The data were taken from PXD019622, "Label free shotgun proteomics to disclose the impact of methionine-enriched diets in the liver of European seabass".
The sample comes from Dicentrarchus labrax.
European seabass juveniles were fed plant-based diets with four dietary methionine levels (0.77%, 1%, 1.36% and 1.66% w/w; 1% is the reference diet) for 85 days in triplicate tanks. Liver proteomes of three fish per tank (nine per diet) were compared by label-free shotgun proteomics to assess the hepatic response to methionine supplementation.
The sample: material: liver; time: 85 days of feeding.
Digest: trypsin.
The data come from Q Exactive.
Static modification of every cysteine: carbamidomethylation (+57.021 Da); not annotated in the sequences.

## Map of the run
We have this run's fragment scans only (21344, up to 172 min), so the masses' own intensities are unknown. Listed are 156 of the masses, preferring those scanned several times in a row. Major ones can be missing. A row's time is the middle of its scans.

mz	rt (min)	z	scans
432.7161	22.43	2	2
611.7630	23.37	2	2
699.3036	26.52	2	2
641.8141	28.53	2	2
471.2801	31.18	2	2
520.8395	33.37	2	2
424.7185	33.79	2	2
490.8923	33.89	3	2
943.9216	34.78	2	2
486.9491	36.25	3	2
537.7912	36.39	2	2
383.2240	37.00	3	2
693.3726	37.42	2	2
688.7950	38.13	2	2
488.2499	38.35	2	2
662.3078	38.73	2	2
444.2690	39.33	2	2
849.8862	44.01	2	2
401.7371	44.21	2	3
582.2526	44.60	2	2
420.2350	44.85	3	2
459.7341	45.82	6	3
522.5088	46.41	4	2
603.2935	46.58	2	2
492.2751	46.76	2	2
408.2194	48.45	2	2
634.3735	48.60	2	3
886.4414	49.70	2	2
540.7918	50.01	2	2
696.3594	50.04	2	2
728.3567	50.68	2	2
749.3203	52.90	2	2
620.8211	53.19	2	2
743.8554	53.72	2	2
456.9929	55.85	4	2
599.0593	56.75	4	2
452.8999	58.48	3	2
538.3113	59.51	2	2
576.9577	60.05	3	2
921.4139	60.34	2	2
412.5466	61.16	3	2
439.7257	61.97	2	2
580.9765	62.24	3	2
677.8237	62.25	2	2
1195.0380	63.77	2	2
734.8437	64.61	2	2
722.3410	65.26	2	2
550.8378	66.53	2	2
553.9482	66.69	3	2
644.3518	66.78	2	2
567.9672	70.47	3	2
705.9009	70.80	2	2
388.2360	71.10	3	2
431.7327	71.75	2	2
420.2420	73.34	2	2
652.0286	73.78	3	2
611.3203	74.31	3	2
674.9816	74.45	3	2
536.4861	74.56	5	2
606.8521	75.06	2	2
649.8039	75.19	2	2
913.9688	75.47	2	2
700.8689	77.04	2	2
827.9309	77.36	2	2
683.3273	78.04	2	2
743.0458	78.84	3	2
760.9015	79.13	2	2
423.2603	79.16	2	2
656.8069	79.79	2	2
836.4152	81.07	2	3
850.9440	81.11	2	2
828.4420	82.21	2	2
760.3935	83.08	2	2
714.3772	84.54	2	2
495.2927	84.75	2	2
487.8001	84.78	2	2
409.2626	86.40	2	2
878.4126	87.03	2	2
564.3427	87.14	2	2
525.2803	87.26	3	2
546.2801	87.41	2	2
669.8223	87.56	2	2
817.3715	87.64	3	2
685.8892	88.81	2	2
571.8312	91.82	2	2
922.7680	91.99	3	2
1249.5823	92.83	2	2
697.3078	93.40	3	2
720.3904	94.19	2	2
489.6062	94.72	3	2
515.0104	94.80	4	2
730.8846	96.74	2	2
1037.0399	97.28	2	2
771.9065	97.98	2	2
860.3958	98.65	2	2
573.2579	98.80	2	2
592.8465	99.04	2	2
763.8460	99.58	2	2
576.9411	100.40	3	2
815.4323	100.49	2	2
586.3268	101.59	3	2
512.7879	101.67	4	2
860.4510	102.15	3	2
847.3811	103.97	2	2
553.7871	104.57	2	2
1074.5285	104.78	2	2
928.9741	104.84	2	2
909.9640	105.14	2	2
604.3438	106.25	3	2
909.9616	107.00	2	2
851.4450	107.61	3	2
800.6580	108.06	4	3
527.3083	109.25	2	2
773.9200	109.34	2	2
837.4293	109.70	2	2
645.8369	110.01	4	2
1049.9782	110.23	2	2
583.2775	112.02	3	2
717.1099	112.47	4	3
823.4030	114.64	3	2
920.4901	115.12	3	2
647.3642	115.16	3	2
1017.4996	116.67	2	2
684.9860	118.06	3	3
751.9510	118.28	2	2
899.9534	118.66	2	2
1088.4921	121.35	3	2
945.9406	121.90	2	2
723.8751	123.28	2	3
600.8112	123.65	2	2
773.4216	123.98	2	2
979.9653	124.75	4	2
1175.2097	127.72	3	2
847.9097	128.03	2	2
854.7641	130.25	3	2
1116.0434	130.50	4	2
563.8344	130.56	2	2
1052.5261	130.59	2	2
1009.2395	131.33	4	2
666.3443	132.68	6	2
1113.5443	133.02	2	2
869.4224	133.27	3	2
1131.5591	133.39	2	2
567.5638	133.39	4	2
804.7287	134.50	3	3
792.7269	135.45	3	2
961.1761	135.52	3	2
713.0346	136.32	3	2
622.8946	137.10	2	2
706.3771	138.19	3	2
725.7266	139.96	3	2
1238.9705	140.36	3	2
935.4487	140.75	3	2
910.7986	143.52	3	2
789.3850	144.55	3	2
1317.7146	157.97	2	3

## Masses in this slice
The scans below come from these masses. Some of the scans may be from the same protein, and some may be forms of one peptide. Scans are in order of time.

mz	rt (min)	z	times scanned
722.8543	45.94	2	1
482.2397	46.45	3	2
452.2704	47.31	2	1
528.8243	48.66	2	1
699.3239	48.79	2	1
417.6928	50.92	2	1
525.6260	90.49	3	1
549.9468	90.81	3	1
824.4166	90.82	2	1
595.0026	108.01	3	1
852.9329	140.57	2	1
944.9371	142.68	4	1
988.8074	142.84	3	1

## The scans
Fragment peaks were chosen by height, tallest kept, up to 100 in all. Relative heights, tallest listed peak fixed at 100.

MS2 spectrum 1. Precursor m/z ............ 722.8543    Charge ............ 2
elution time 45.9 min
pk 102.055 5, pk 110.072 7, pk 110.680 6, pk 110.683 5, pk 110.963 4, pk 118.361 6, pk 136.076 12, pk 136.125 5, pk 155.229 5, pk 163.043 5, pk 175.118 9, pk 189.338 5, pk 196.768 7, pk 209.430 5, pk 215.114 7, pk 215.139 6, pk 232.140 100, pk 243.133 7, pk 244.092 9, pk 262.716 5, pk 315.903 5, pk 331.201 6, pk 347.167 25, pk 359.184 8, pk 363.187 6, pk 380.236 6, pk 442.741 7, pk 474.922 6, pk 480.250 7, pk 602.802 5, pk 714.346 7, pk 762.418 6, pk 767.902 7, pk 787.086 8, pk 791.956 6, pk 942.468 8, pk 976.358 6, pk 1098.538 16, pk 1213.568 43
Best hit: GGELELEVRDDGR
Assignment confidence: 99%
Peak assignments: 102.06: imm. E | 175.12: y1 | 215.11: y2-NH3 | 215.14: internal EL-CO | 232.14: y2 | 243.13: internal EL | 244.09: b3 | 347.17: y3 | 359.18: y6^2 | 480.25: y8^2 | 714.35: parent-NH3^2 | 942.47: y8-NH3 | 1098.54: b10 | 1213.57: b11

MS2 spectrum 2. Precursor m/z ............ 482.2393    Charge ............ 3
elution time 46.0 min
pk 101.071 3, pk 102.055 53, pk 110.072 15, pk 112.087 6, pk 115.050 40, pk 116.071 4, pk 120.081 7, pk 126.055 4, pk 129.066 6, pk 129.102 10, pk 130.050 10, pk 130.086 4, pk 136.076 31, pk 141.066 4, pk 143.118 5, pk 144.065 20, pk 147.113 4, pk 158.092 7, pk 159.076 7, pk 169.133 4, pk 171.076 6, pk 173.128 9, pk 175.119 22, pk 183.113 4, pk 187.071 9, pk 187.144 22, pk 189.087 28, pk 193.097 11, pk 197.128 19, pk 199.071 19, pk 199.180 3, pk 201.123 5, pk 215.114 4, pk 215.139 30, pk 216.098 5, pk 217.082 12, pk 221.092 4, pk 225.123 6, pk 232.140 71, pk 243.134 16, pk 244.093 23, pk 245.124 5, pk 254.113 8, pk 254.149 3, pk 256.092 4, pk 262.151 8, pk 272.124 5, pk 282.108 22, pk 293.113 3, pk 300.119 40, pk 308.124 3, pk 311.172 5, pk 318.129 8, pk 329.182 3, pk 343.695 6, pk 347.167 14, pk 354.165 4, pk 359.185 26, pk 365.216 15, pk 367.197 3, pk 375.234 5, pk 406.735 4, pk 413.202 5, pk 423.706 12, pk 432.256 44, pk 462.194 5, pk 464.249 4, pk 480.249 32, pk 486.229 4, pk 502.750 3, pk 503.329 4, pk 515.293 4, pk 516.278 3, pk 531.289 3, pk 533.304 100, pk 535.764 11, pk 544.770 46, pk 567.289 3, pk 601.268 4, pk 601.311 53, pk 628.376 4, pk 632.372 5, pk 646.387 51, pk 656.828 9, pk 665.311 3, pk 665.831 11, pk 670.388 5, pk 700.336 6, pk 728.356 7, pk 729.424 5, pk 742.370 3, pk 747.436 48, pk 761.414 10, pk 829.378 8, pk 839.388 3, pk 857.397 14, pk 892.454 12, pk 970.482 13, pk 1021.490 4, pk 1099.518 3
The same neutral mass as scan 1, at another charge and at about the same time. The peaks in common include that scan's b3, y1, y2, y3, y6^2 and y8^2.
Best hit: GGELELEVRDDGR
Assignment confidence: 99%
Peak assignments: 102.06: imm. E | 112.09: imm. R-NH3 | 115.05: b2 | 158.09: y1-NH3 | 175.12: y1 | 215.11: y2-NH3 | 216.10: a3 | 232.14: y2 | 244.09: b3 | 347.17: y3 | 359.19: y6^2 | 423.71: y7^2 | 462.19: y4 | 480.25: y8^2 | 486.23: internal VRDD | 535.76: y9-H2O^2 | 544.77: y9^2 | 601.27: y5-NH3 | 601.31: y10^2 | 656.83: y11-H2O^2 | 665.83: y11^2 | 700.34: y6-NH3 | 829.38: y7-NH3

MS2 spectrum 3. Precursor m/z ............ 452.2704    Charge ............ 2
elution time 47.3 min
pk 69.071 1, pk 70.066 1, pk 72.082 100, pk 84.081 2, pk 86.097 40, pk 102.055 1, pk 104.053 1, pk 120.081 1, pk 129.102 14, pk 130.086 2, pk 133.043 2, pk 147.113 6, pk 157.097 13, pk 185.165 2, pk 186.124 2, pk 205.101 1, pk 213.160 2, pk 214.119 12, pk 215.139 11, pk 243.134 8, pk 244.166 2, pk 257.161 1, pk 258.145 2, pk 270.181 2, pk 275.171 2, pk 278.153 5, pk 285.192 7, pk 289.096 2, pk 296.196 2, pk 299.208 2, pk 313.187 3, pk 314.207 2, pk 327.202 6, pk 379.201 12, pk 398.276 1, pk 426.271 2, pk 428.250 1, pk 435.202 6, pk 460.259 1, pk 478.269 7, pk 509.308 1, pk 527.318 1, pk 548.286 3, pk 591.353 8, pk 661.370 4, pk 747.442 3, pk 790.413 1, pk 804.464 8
Best hit: VGGVIVTMK
Assignment confidence: 99%
Peak assignments: 72.08: imm. V | 84.08: imm. K-NH3 | 86.10: imm. L/I | 104.05: imm. M | 129.10: a2 | 130.09: y1-NH3 | 147.11: y1 | 157.10: b2 | 185.17: internal VI-CO | 186.12: a3 | 213.16: internal VI | 214.12: b3 | 270.18: internal GVI | 278.15: y2 | 285.19: a4 | 296.20: internal IVT-H2O | 313.19: b4 | 314.21: internal IVT | 327.20: internal GGVI | 379.20: y3 | 398.28: a5 | 426.27: b5 | 460.26: y4-H2O | 478.27: y4 | 591.35: y5 | 747.44: y7 | 804.46: y8

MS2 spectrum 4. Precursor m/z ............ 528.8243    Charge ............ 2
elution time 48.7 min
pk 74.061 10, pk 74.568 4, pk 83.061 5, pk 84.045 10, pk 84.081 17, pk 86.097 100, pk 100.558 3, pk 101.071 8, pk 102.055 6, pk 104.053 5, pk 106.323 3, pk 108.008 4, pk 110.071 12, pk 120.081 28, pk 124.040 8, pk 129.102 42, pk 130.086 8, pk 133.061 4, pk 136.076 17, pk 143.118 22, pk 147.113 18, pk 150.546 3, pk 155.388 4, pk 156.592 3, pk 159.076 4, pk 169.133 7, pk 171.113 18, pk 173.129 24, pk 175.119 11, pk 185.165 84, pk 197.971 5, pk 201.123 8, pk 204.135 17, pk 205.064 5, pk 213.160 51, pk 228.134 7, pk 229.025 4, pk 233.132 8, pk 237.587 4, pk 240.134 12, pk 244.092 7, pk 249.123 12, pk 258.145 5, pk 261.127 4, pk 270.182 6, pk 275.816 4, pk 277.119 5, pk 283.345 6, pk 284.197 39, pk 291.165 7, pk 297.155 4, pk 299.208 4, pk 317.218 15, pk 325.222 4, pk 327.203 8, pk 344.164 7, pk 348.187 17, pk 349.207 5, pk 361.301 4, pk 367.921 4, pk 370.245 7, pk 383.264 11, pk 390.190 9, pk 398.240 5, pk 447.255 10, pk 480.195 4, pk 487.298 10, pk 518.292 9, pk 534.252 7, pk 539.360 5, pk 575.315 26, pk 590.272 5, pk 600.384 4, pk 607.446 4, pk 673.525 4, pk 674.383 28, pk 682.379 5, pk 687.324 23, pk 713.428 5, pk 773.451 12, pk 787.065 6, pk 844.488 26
Best hit: LVAVVGAVGSGK
Assignment confidence: 99%
Peak assignments: 84.08: imm. K-NH3 | 86.10: imm. L/I | 129.10: y1-H2O | 130.09: y1-NH3 | 143.12: internal VA-CO | 147.11: y1 | 171.11: internal VA | 185.17: a2 | 204.14: y2 | 213.16: b2 | 228.13: internal VGA | 270.18: internal VAV | 284.20: b3 | 291.17: y3 | 327.20: internal AVVG | 348.19: y4 | 383.26: b4 | 447.26: y5 | 518.29: y6 | 539.36: b6 | 575.32: y7 | 674.38: y8 | 773.45: y9 | 844.49: y10

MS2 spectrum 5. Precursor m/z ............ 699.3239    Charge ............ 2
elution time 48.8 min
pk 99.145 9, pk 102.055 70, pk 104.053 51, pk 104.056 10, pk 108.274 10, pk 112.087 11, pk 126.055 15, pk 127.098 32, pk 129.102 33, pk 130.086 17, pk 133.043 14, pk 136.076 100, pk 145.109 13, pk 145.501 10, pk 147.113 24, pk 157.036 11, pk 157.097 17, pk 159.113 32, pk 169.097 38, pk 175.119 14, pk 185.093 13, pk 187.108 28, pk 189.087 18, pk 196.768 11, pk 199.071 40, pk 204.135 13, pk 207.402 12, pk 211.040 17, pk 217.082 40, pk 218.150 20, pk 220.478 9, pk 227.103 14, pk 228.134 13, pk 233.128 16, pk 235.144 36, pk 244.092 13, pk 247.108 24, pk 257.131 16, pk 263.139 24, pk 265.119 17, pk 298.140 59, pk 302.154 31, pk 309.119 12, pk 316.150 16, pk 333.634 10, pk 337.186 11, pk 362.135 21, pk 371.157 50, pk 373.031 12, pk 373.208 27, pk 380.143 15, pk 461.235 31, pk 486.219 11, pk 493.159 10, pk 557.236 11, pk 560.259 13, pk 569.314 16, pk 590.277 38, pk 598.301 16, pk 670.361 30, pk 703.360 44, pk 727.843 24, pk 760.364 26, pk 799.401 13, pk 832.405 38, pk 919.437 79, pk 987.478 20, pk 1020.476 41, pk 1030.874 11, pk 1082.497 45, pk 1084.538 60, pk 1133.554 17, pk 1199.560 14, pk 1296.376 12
Best hit: VSEYSELENEAK
Assignment confidence: 99%
Peak assignments: 102.06: imm. E | 129.10: y1-H2O | 130.09: y1-NH3 | 136.08: imm. Y | 147.11: y1 | 159.11: a2 | 169.10: b2-H2O | 187.11: b2 | 218.15: y2 | 298.14: b3-H2O | 316.15: b3 | 362.14: internal SEY-H2O | 380.14: internal SEY | 461.24: y4 | 486.22: internal ELEN | 590.28: y5 | 703.36: y6 | 832.41: y7 | 919.44: y8 | 1082.50: y9

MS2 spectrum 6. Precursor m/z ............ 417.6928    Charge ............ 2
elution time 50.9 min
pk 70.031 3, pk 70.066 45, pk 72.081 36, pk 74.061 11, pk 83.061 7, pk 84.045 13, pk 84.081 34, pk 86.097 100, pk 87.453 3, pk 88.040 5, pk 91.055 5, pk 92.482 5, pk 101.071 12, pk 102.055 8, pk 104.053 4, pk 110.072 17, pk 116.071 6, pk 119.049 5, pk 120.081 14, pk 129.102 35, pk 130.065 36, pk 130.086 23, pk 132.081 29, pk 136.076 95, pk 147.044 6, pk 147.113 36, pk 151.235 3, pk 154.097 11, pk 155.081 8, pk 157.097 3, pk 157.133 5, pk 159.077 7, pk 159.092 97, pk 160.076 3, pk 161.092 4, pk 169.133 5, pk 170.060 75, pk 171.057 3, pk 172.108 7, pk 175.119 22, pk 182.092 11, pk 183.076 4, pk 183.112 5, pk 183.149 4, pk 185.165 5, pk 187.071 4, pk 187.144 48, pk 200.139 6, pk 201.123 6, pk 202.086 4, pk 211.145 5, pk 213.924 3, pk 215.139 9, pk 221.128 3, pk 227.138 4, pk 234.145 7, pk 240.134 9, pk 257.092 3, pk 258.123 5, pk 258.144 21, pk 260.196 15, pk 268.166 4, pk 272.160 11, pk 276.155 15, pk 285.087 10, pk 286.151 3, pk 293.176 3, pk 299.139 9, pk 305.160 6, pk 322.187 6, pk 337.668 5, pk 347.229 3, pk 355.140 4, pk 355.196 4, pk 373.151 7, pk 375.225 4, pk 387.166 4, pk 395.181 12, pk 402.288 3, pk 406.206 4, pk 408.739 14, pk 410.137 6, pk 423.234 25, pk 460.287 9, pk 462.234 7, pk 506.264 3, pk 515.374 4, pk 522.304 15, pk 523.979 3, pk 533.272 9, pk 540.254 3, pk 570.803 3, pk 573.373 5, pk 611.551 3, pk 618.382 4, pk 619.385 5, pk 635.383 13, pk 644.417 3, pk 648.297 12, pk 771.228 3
Best hit: none found

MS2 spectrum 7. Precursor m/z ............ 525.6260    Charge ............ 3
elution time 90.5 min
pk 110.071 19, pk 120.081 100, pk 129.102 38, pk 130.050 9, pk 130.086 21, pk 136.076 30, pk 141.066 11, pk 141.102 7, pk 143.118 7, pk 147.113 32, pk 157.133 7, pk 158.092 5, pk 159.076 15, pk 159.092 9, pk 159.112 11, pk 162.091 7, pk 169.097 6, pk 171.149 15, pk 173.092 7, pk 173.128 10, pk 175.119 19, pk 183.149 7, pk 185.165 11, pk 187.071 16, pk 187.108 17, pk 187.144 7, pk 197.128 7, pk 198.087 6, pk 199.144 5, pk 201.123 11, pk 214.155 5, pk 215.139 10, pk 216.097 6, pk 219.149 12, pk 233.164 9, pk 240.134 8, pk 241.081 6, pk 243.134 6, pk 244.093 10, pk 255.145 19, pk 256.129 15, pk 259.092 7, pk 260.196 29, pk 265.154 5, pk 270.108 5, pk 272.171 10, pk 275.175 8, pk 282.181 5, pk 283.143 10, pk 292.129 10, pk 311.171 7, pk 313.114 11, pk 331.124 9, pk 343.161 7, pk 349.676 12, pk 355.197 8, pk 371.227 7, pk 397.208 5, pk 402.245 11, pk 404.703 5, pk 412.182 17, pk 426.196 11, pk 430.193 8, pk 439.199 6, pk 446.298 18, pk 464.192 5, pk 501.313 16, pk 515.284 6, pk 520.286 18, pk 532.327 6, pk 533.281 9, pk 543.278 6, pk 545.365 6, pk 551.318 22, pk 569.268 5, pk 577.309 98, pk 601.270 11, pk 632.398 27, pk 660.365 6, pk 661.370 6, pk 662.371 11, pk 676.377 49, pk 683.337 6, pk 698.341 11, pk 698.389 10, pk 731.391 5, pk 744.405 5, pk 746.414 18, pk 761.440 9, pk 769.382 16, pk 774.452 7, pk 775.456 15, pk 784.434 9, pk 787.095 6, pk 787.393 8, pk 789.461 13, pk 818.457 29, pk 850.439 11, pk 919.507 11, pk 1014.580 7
Best hit: VDQSILTGESVSVIK
Assignment confidence: 65%
Close rivals: VDQSILTGESVSVLK - 30%
The sequence fits with Ile and with Leu.
Peak assignments (best match): 129.10: y1-H2O | 130.09: y1-NH3 | 147.11: y1 | 187.11: a2 | 215.14: y4-NH3^2 | 260.20: y2 | 343.16: b3 | 412.18: b4-H2O | 430.19: b4 | 446.30: y4 | 515.28: a5 | 543.28: b5 | 545.37: y5 | 632.40: y6 | 761.44: y7 | 818.46: y8 | 919.51: y9 | 1014.58: y10-H2O

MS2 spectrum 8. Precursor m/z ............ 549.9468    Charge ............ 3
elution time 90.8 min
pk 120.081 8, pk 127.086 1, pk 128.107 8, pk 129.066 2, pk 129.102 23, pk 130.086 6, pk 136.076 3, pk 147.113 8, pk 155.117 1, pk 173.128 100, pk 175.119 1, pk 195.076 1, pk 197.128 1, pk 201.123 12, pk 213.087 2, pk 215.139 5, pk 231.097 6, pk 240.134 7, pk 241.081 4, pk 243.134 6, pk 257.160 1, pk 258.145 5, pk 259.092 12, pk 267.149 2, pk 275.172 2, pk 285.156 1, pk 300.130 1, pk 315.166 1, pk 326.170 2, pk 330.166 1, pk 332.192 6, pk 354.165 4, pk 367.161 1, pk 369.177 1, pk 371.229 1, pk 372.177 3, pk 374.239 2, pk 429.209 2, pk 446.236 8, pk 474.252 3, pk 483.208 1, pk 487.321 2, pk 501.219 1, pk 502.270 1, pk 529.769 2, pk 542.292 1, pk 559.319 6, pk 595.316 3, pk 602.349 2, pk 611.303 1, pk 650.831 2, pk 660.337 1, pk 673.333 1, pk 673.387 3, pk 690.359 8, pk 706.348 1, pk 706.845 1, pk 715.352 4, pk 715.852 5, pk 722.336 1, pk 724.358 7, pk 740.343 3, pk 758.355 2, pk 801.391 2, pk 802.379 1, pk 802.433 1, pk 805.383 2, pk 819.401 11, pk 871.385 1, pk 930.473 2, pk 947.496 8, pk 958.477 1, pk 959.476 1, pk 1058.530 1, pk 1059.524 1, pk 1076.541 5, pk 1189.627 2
Best hit: SIEELEKEMLNGQK
Assignment confidence: 99%
Peak assignments: 129.10: y1-H2O | 130.09: y1-NH3 | 147.11: y1 | 173.13: a2 | 201.12: b2 | 215.14: internal IE-CO | 231.10: internal EE-CO | 241.08: internal EE-H2O | 243.13: internal IE | 257.16: y2-H2O | 258.15: y2-NH3 | 259.09: internal EE | 275.17: y2 | 285.16: internal LNG | 300.13: internal NGQ | 315.17: y3-NH3 | 330.17: b3 | 332.19: y3 | 354.17: internal IEE-H2O | 371.23: internal LEK | 372.18: internal IEE | 429.21: y4-NH3 | 446.24: y4 | 474.25: y8^2 | 501.22: internal EELE | 502.27: internal KEML | 529.77: y9-H2O^2 | 542.29: y5-NH3 | 559.32: y5 | 595.32: y10^2 | 650.83: y11-H2O^2 | 673.33: y6-NH3 | 690.36: y6 | 715.35: y12-H2O^2 | 715.85: y12-H2O^2 isotope | 724.36: y12^2 | 801.39: y7-H2O | 802.38: y7-NH3 | 819.40: y7 | 930.47: y8-NH3 | 947.50: y8 | 958.48: b8 | 959.48: b8 isotope | 1058.53: y9-H2O | 1059.52: y9-H2O isotope | 1076.54: y9 | 1189.63: y10

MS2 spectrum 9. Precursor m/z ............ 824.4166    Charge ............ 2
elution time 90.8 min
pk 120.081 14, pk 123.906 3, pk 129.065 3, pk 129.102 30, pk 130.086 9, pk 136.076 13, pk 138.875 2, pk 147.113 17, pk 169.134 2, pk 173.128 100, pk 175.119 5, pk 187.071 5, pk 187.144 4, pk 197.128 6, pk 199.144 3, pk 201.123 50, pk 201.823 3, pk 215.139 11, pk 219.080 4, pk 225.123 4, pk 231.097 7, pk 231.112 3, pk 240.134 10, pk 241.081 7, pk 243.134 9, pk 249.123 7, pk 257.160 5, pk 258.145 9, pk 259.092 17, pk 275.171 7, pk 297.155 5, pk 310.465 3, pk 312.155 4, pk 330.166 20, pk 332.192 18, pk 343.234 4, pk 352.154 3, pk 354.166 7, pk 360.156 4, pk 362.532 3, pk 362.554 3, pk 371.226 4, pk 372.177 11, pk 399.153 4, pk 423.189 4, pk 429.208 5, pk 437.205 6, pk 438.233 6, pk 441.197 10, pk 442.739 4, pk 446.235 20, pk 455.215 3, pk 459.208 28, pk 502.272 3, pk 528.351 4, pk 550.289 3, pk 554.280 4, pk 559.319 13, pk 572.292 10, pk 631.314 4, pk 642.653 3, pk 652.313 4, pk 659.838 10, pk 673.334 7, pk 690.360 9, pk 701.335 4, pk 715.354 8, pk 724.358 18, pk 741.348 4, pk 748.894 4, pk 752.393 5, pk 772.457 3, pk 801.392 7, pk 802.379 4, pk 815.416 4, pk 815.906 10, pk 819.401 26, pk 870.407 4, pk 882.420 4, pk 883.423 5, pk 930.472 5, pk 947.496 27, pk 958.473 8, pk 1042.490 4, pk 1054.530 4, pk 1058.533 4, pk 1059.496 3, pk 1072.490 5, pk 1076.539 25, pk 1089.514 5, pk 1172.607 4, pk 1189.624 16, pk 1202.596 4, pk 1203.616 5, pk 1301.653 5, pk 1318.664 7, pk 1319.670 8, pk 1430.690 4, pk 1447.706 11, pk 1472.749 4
The same neutral mass as scan 8, at another charge and at about the same time. Recurring here: that scan's y4, y5, y6, y7, y8, y9, y10 and y12^2.
Best hit: SIEELEKEMLNGQK
Assignment confidence: 99%
Peak assignments: 129.10: y1-H2O | 130.09: y1-NH3 | 147.11: y1 | 173.13: a2 | 201.12: b2 | 215.14: internal IE-CO | 225.12: internal IE-H2O | 231.10: internal EE-CO | 241.08: internal EE-H2O | 243.13: internal IE | 257.16: y2-H2O | 258.15: y2-NH3 | 259.09: internal EE | 275.17: y2 | 312.16: b3-H2O | 330.17: b3 | 332.19: y3 | 354.17: internal IEE-H2O | 371.23: internal LEK | 372.18: internal IEE | 429.21: y4-NH3 | 441.20: b4-H2O | 446.24: y4 | 459.21: b4 | 502.27: internal KEML | 554.28: b5-H2O | 559.32: y5 | 572.29: b5 | 659.84: y11^2 | 673.33: y6-NH3 | 690.36: y6 | 701.34: b6 | 715.35: y12-H2O^2 | 724.36: y12^2 | 801.39: y7-H2O | 802.38: y7-NH3 | 815.42: parent-H2O^2 | 815.91: parent-NH3^2 | 819.40: y7 | 930.47: y8-NH3 | 947.50: y8 | 958.47: b8 | 1058.53: y9-H2O | 1072.49: b9-NH3 | 1076.54: y9 | 1089.51: b9 | 1172.61: y10-NH3 | 1189.62: y10 | 1202.60: b10 | 1318.66: y11 | 1319.67: y11 isotope | 1430.69: y12-NH3 | 1447.71: y12

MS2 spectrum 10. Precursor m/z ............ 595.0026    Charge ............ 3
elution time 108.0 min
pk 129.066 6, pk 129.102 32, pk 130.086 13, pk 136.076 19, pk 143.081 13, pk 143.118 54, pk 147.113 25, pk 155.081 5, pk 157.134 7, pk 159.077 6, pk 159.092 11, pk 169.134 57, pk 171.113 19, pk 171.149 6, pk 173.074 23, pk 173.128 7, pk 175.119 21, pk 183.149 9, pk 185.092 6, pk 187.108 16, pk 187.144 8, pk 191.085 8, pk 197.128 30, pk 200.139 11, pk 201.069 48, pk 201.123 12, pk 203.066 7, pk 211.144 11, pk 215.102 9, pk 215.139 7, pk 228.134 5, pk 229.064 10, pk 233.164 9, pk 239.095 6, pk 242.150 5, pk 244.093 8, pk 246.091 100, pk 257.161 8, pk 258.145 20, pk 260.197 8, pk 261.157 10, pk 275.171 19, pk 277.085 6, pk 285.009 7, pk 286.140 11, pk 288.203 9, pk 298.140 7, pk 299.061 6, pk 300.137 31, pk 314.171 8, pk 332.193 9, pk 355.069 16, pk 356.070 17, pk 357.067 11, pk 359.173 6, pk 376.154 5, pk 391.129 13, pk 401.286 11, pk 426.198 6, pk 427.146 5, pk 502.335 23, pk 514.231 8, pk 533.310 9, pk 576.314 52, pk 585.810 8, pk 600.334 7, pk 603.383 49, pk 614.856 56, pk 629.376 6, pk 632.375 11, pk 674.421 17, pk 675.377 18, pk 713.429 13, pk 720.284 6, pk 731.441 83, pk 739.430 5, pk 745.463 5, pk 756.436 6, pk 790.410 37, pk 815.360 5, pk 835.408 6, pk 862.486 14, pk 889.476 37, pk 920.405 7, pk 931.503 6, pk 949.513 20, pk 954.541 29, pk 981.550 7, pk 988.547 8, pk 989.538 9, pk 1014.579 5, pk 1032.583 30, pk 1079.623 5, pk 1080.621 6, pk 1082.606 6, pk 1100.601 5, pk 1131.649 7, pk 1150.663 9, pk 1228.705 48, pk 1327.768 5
Best hit: MNLPVPVYLRPLDQK
Assignment confidence: 99%
Peak assignments: 129.10: y1-H2O | 130.09: y1-NH3 | 136.08: imm. Y | 147.11: y1 | 229.06: b2-NH3 | 246.09: b2 | 257.16: y2-H2O | 258.15: y2-NH3 | 275.17: y2 | 359.17: b3 | 600.33: y5 | 614.86: y10^2 | 629.38: internal PVYLR | 756.44: y6 | 1014.58: y8-H2O | 1032.58: y8 | 1131.65: y9 | 1228.71: y10 | 1327.77: y11

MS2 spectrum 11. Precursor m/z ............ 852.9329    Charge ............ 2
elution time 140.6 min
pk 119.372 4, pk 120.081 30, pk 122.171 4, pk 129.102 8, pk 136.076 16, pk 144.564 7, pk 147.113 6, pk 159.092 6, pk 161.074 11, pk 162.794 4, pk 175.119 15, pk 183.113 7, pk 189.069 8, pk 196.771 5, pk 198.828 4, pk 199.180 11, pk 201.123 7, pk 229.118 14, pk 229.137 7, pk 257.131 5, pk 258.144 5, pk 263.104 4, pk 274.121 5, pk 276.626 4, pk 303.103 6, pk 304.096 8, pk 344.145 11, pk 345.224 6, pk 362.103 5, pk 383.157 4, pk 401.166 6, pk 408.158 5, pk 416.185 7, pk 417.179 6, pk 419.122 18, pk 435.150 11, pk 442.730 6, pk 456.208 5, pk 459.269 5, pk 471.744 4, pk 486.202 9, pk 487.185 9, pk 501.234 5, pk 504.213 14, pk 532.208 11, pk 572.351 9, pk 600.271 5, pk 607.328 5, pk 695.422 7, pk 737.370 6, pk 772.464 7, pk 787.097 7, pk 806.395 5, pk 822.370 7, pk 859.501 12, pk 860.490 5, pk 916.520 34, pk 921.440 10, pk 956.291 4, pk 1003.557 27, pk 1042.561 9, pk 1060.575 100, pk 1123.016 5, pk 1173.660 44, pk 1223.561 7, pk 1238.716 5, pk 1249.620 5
Best hit: GMDDLLGSGSSILNGLR
Assignment confidence: 99%
Peak assignments: 161.07: a2 | 175.12: y1 | 183.11: internal SI-H2O | 189.07: b2 | 201.12: internal SI | 229.12: internal DL | 258.14: internal LGS | 304.10: b3 | 344.15: internal DDL | 345.22: y3 | 362.10: internal MDD | 419.12: b4 | 459.27: y4 | 504.21: a5 | 532.21: b5 | 572.35: y5 | 772.46: y7 | 859.50: y8 | 916.52: y9 | 1003.56: y10 | 1042.56: y11-H2O | 1060.58: y11 | 1173.66: y12

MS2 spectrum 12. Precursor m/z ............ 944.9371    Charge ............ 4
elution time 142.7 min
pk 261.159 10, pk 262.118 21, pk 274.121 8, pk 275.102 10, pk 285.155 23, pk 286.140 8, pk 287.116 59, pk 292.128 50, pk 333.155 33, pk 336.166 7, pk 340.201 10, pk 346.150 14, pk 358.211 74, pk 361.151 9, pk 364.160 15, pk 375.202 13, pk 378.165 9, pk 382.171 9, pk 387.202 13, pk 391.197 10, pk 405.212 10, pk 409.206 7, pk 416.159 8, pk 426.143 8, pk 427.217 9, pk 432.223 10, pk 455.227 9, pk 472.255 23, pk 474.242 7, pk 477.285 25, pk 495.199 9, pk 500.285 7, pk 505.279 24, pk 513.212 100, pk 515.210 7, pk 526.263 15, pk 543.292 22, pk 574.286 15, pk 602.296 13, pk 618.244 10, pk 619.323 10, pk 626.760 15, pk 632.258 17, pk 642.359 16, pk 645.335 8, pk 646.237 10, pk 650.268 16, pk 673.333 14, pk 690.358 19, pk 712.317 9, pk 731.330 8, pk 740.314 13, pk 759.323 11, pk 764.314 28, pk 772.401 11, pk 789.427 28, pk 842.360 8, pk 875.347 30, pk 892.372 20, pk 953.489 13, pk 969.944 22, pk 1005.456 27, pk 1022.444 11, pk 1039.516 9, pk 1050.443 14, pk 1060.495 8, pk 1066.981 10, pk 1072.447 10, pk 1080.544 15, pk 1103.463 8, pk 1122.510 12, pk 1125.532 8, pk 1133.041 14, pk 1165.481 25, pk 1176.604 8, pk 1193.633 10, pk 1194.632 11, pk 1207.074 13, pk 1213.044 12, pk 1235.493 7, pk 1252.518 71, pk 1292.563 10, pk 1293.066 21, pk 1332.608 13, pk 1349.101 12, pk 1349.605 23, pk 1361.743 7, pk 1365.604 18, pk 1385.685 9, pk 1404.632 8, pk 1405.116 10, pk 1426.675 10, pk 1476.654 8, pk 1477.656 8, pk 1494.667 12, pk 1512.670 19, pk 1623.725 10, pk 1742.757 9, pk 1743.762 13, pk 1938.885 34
Best hit: FPLFNAVYQICYQGHPVTEFISCLQNHPEHM
Assignment confidence: 99%
Peak assignments: 261.16: internal LF | 262.12: internal FN | 274.12: internal IC | 285.16: internal NAV | 287.12: y2 | 292.13: internal YQ | 333.16: internal FNA | 340.20: b3-H2O | 346.15: internal HPE-H2O | 358.21: b3 | 361.15: internal ISC | 364.16: internal HPE | 375.20: internal LFN | 378.17: internal TEF | 391.20: internal VYQ | 405.21: internal YQI | 416.16: y3 | 427.22: internal PVTE | 432.22: internal FNAV | 472.26: internal PLFN | 477.29: a4 | 495.20: y4-H2O | 505.28: b4 | 513.21: y4 | 543.29: internal PLFNA | 574.29: internal PVTEF | 602.30: b5-NH3 | 618.24: y10-NH3^2 | 619.32: b5 | 626.76: y10^2 | 632.26: y5-H2O | 642.36: internal PLFNAV | 650.27: y5 | 673.33: b6-NH3 | 690.36: b6 | 764.31: y6 | 772.40: b7-NH3 | 789.43: b7 | 875.35: y7-NH3 | 892.37: y7 | 969.94: y16^2 | 1005.46: y8 | 1066.98: y18^2 | 1080.54: b9 | 1133.04: b19^2 | 1165.48: y9 | 1176.60: b10-NH3 | 1193.63: b10 | 1194.63: b10 isotope | 1235.49: y10-NH3 | 1252.52: y10 | 1292.56: y21^2 | 1293.07: y21^2 isotope | 1349.10: y22^2 | 1349.61: y22^2 isotope | 1365.60: y11 | 1494.67: y24^2 | 1512.67: y12 | 1742.76: y14 | 1743.76: y14 isotope | 1938.89: y16

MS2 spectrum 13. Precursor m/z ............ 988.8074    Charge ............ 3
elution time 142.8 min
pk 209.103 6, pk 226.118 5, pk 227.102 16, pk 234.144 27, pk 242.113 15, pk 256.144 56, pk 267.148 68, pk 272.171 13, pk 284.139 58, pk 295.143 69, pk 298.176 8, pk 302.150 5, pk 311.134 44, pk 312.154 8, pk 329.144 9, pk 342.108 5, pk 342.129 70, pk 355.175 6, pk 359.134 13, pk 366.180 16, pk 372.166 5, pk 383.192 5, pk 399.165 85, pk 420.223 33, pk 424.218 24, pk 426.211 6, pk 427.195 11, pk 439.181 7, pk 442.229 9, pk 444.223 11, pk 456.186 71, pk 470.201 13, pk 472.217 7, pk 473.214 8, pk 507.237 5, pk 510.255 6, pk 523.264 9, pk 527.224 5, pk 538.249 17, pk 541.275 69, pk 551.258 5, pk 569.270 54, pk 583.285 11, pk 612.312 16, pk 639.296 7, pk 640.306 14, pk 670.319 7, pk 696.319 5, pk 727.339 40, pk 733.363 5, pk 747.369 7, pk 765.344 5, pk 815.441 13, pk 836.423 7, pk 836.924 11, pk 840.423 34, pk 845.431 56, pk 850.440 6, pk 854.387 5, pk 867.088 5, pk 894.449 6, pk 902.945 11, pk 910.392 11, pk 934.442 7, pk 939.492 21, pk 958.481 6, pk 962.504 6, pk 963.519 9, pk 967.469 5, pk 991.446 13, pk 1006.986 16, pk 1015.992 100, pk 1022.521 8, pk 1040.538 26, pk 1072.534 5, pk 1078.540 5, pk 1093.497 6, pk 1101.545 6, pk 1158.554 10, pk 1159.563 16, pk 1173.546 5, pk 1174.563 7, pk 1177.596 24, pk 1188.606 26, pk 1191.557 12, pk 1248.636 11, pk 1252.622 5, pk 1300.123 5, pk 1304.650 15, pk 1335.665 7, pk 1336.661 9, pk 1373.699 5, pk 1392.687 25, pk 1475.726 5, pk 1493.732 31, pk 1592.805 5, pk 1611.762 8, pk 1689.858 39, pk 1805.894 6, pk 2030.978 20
Best hit: FFAPWN[+0.9840]GIPEDPVTGSAHTVLGSYWSK
Assignment confidence: 90%
Peak assignments: 209.10: internal AH | 227.10: internal PE | 234.14: y2 | 256.14: internal PW-CO | 267.15: a2 | 284.14: internal PW | 295.14: b2 | 298.18: internal PVT | 312.15: internal DPV | 342.13: internal PED | 355.18: internal APW | 359.13: internal WN[+0.9840]G | 366.18: b3 | 383.19: internal N[+0.9840]GIP | 399.17: internal PWN[+0.9840] | 420.22: y3 | 439.18: internal PEDP | 442.23: internal PVTGS | 456.19: internal PWN[+0.9840]G | 470.20: internal APWN[+0.9840] | 472.22: internal WN[+0.9840]GI | 538.25: internal PEDPV | 569.27: internal PWN[+0.9840]GI | 583.29: y4 | 639.30: internal PEDPVT | 670.32: y5 | 727.34: y6 | 747.37: y14^2 | 836.42: y16-H2O^2 | 836.92: y16-NH3^2 | 840.42: y7 | 845.43: y16^2 | 867.09: y24^3 | 902.95: y17^2 | 934.44: b8 | 939.49: y8 | 967.47: y18^2 | 1006.99: y19-H2O^2 | 1015.99: y19^2 | 1022.52: y9-H2O | 1040.54: y9 | 1072.53: y20^2 | 1158.55: y22^2 | 1177.60: y10 | 1248.64: y11 | 1300.12: y24^2 | 1335.67: y12 | 1336.66: y12 isotope | 1392.69: y13 | 1475.73: y14-H2O | 1493.73: y14 | 1592.81: y15 | 1689.86: y16 | 2030.98: y19

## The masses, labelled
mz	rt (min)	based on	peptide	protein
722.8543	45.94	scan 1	GGELELEVRDDGR	Phenazine biosynthesis like protein domain containing (A0A8P4KPN2)
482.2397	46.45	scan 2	GGELELEVRDDGR	Phenazine biosynthesis like protein domain containing (A0A8P4KPN2)
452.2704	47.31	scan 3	VGGVIVTMK	Phenazine biosynthesis like protein domain containing (A0A8P4KPN2)
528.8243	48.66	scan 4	LVAVVGAVGSGK	abcc2
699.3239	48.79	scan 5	VSEYSELENEAK	abcc2
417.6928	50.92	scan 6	not assigned	-
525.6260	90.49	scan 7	VDQSILTGESVSVIK (I or L uncertain)	Calcium-transporting ATPase (A0A8C4EF58)
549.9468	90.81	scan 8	SIEELEKEMLNGQK	Glycerol-3-phosphate dehydrogenase [NAD(+)] (A0A8C4IJD5)
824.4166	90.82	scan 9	SIEELEKEMLNGQK	Glycerol-3-phosphate dehydrogenase [NAD(+)] (A0A8C4IJD5)
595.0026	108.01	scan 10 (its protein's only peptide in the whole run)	MNLPVPVYLRPLDQK	spag9a (rests on one peptide)
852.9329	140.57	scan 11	GMDDLLGSGSSILNGLR	gosr2
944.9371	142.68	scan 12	FPLFNAVYQICYQGHPVTEFISCLQNHPEHM	Glycerol-3-phosphate dehydrogenase [NAD(+)] (A0A8C4IJD5)
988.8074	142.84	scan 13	FFAPWN[+0.9840]GIPEDPVTGSAHTVLGSYWSK	Phenazine biosynthesis like protein domain containing (A0A8P4KPN2)

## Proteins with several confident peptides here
- Scans 1, 2, 3 and 13: 3 peptides of Phenazine biosynthesis like protein domain containing (LOC127351116, A0A8P4KPN2). These scans cover residues 197-205, 220-246 and 262-274 of its 291 residues.
- Scans 4 and 5: 2 peptides of Canalicular multispecific organic anion transporter 1 (abcc2, A0A8P4K7F6). These scans cover residues 714-725 and 1308-1319 of its 1581 residues.
- Scans 8, 9 and 12: 2 peptides of Glycerol-3-phosphate dehydrogenase [NAD(+)] (LOC127376786, A0A8C4IJD5). These scans cover residues 296-309 and 332-362 of its 362 residues.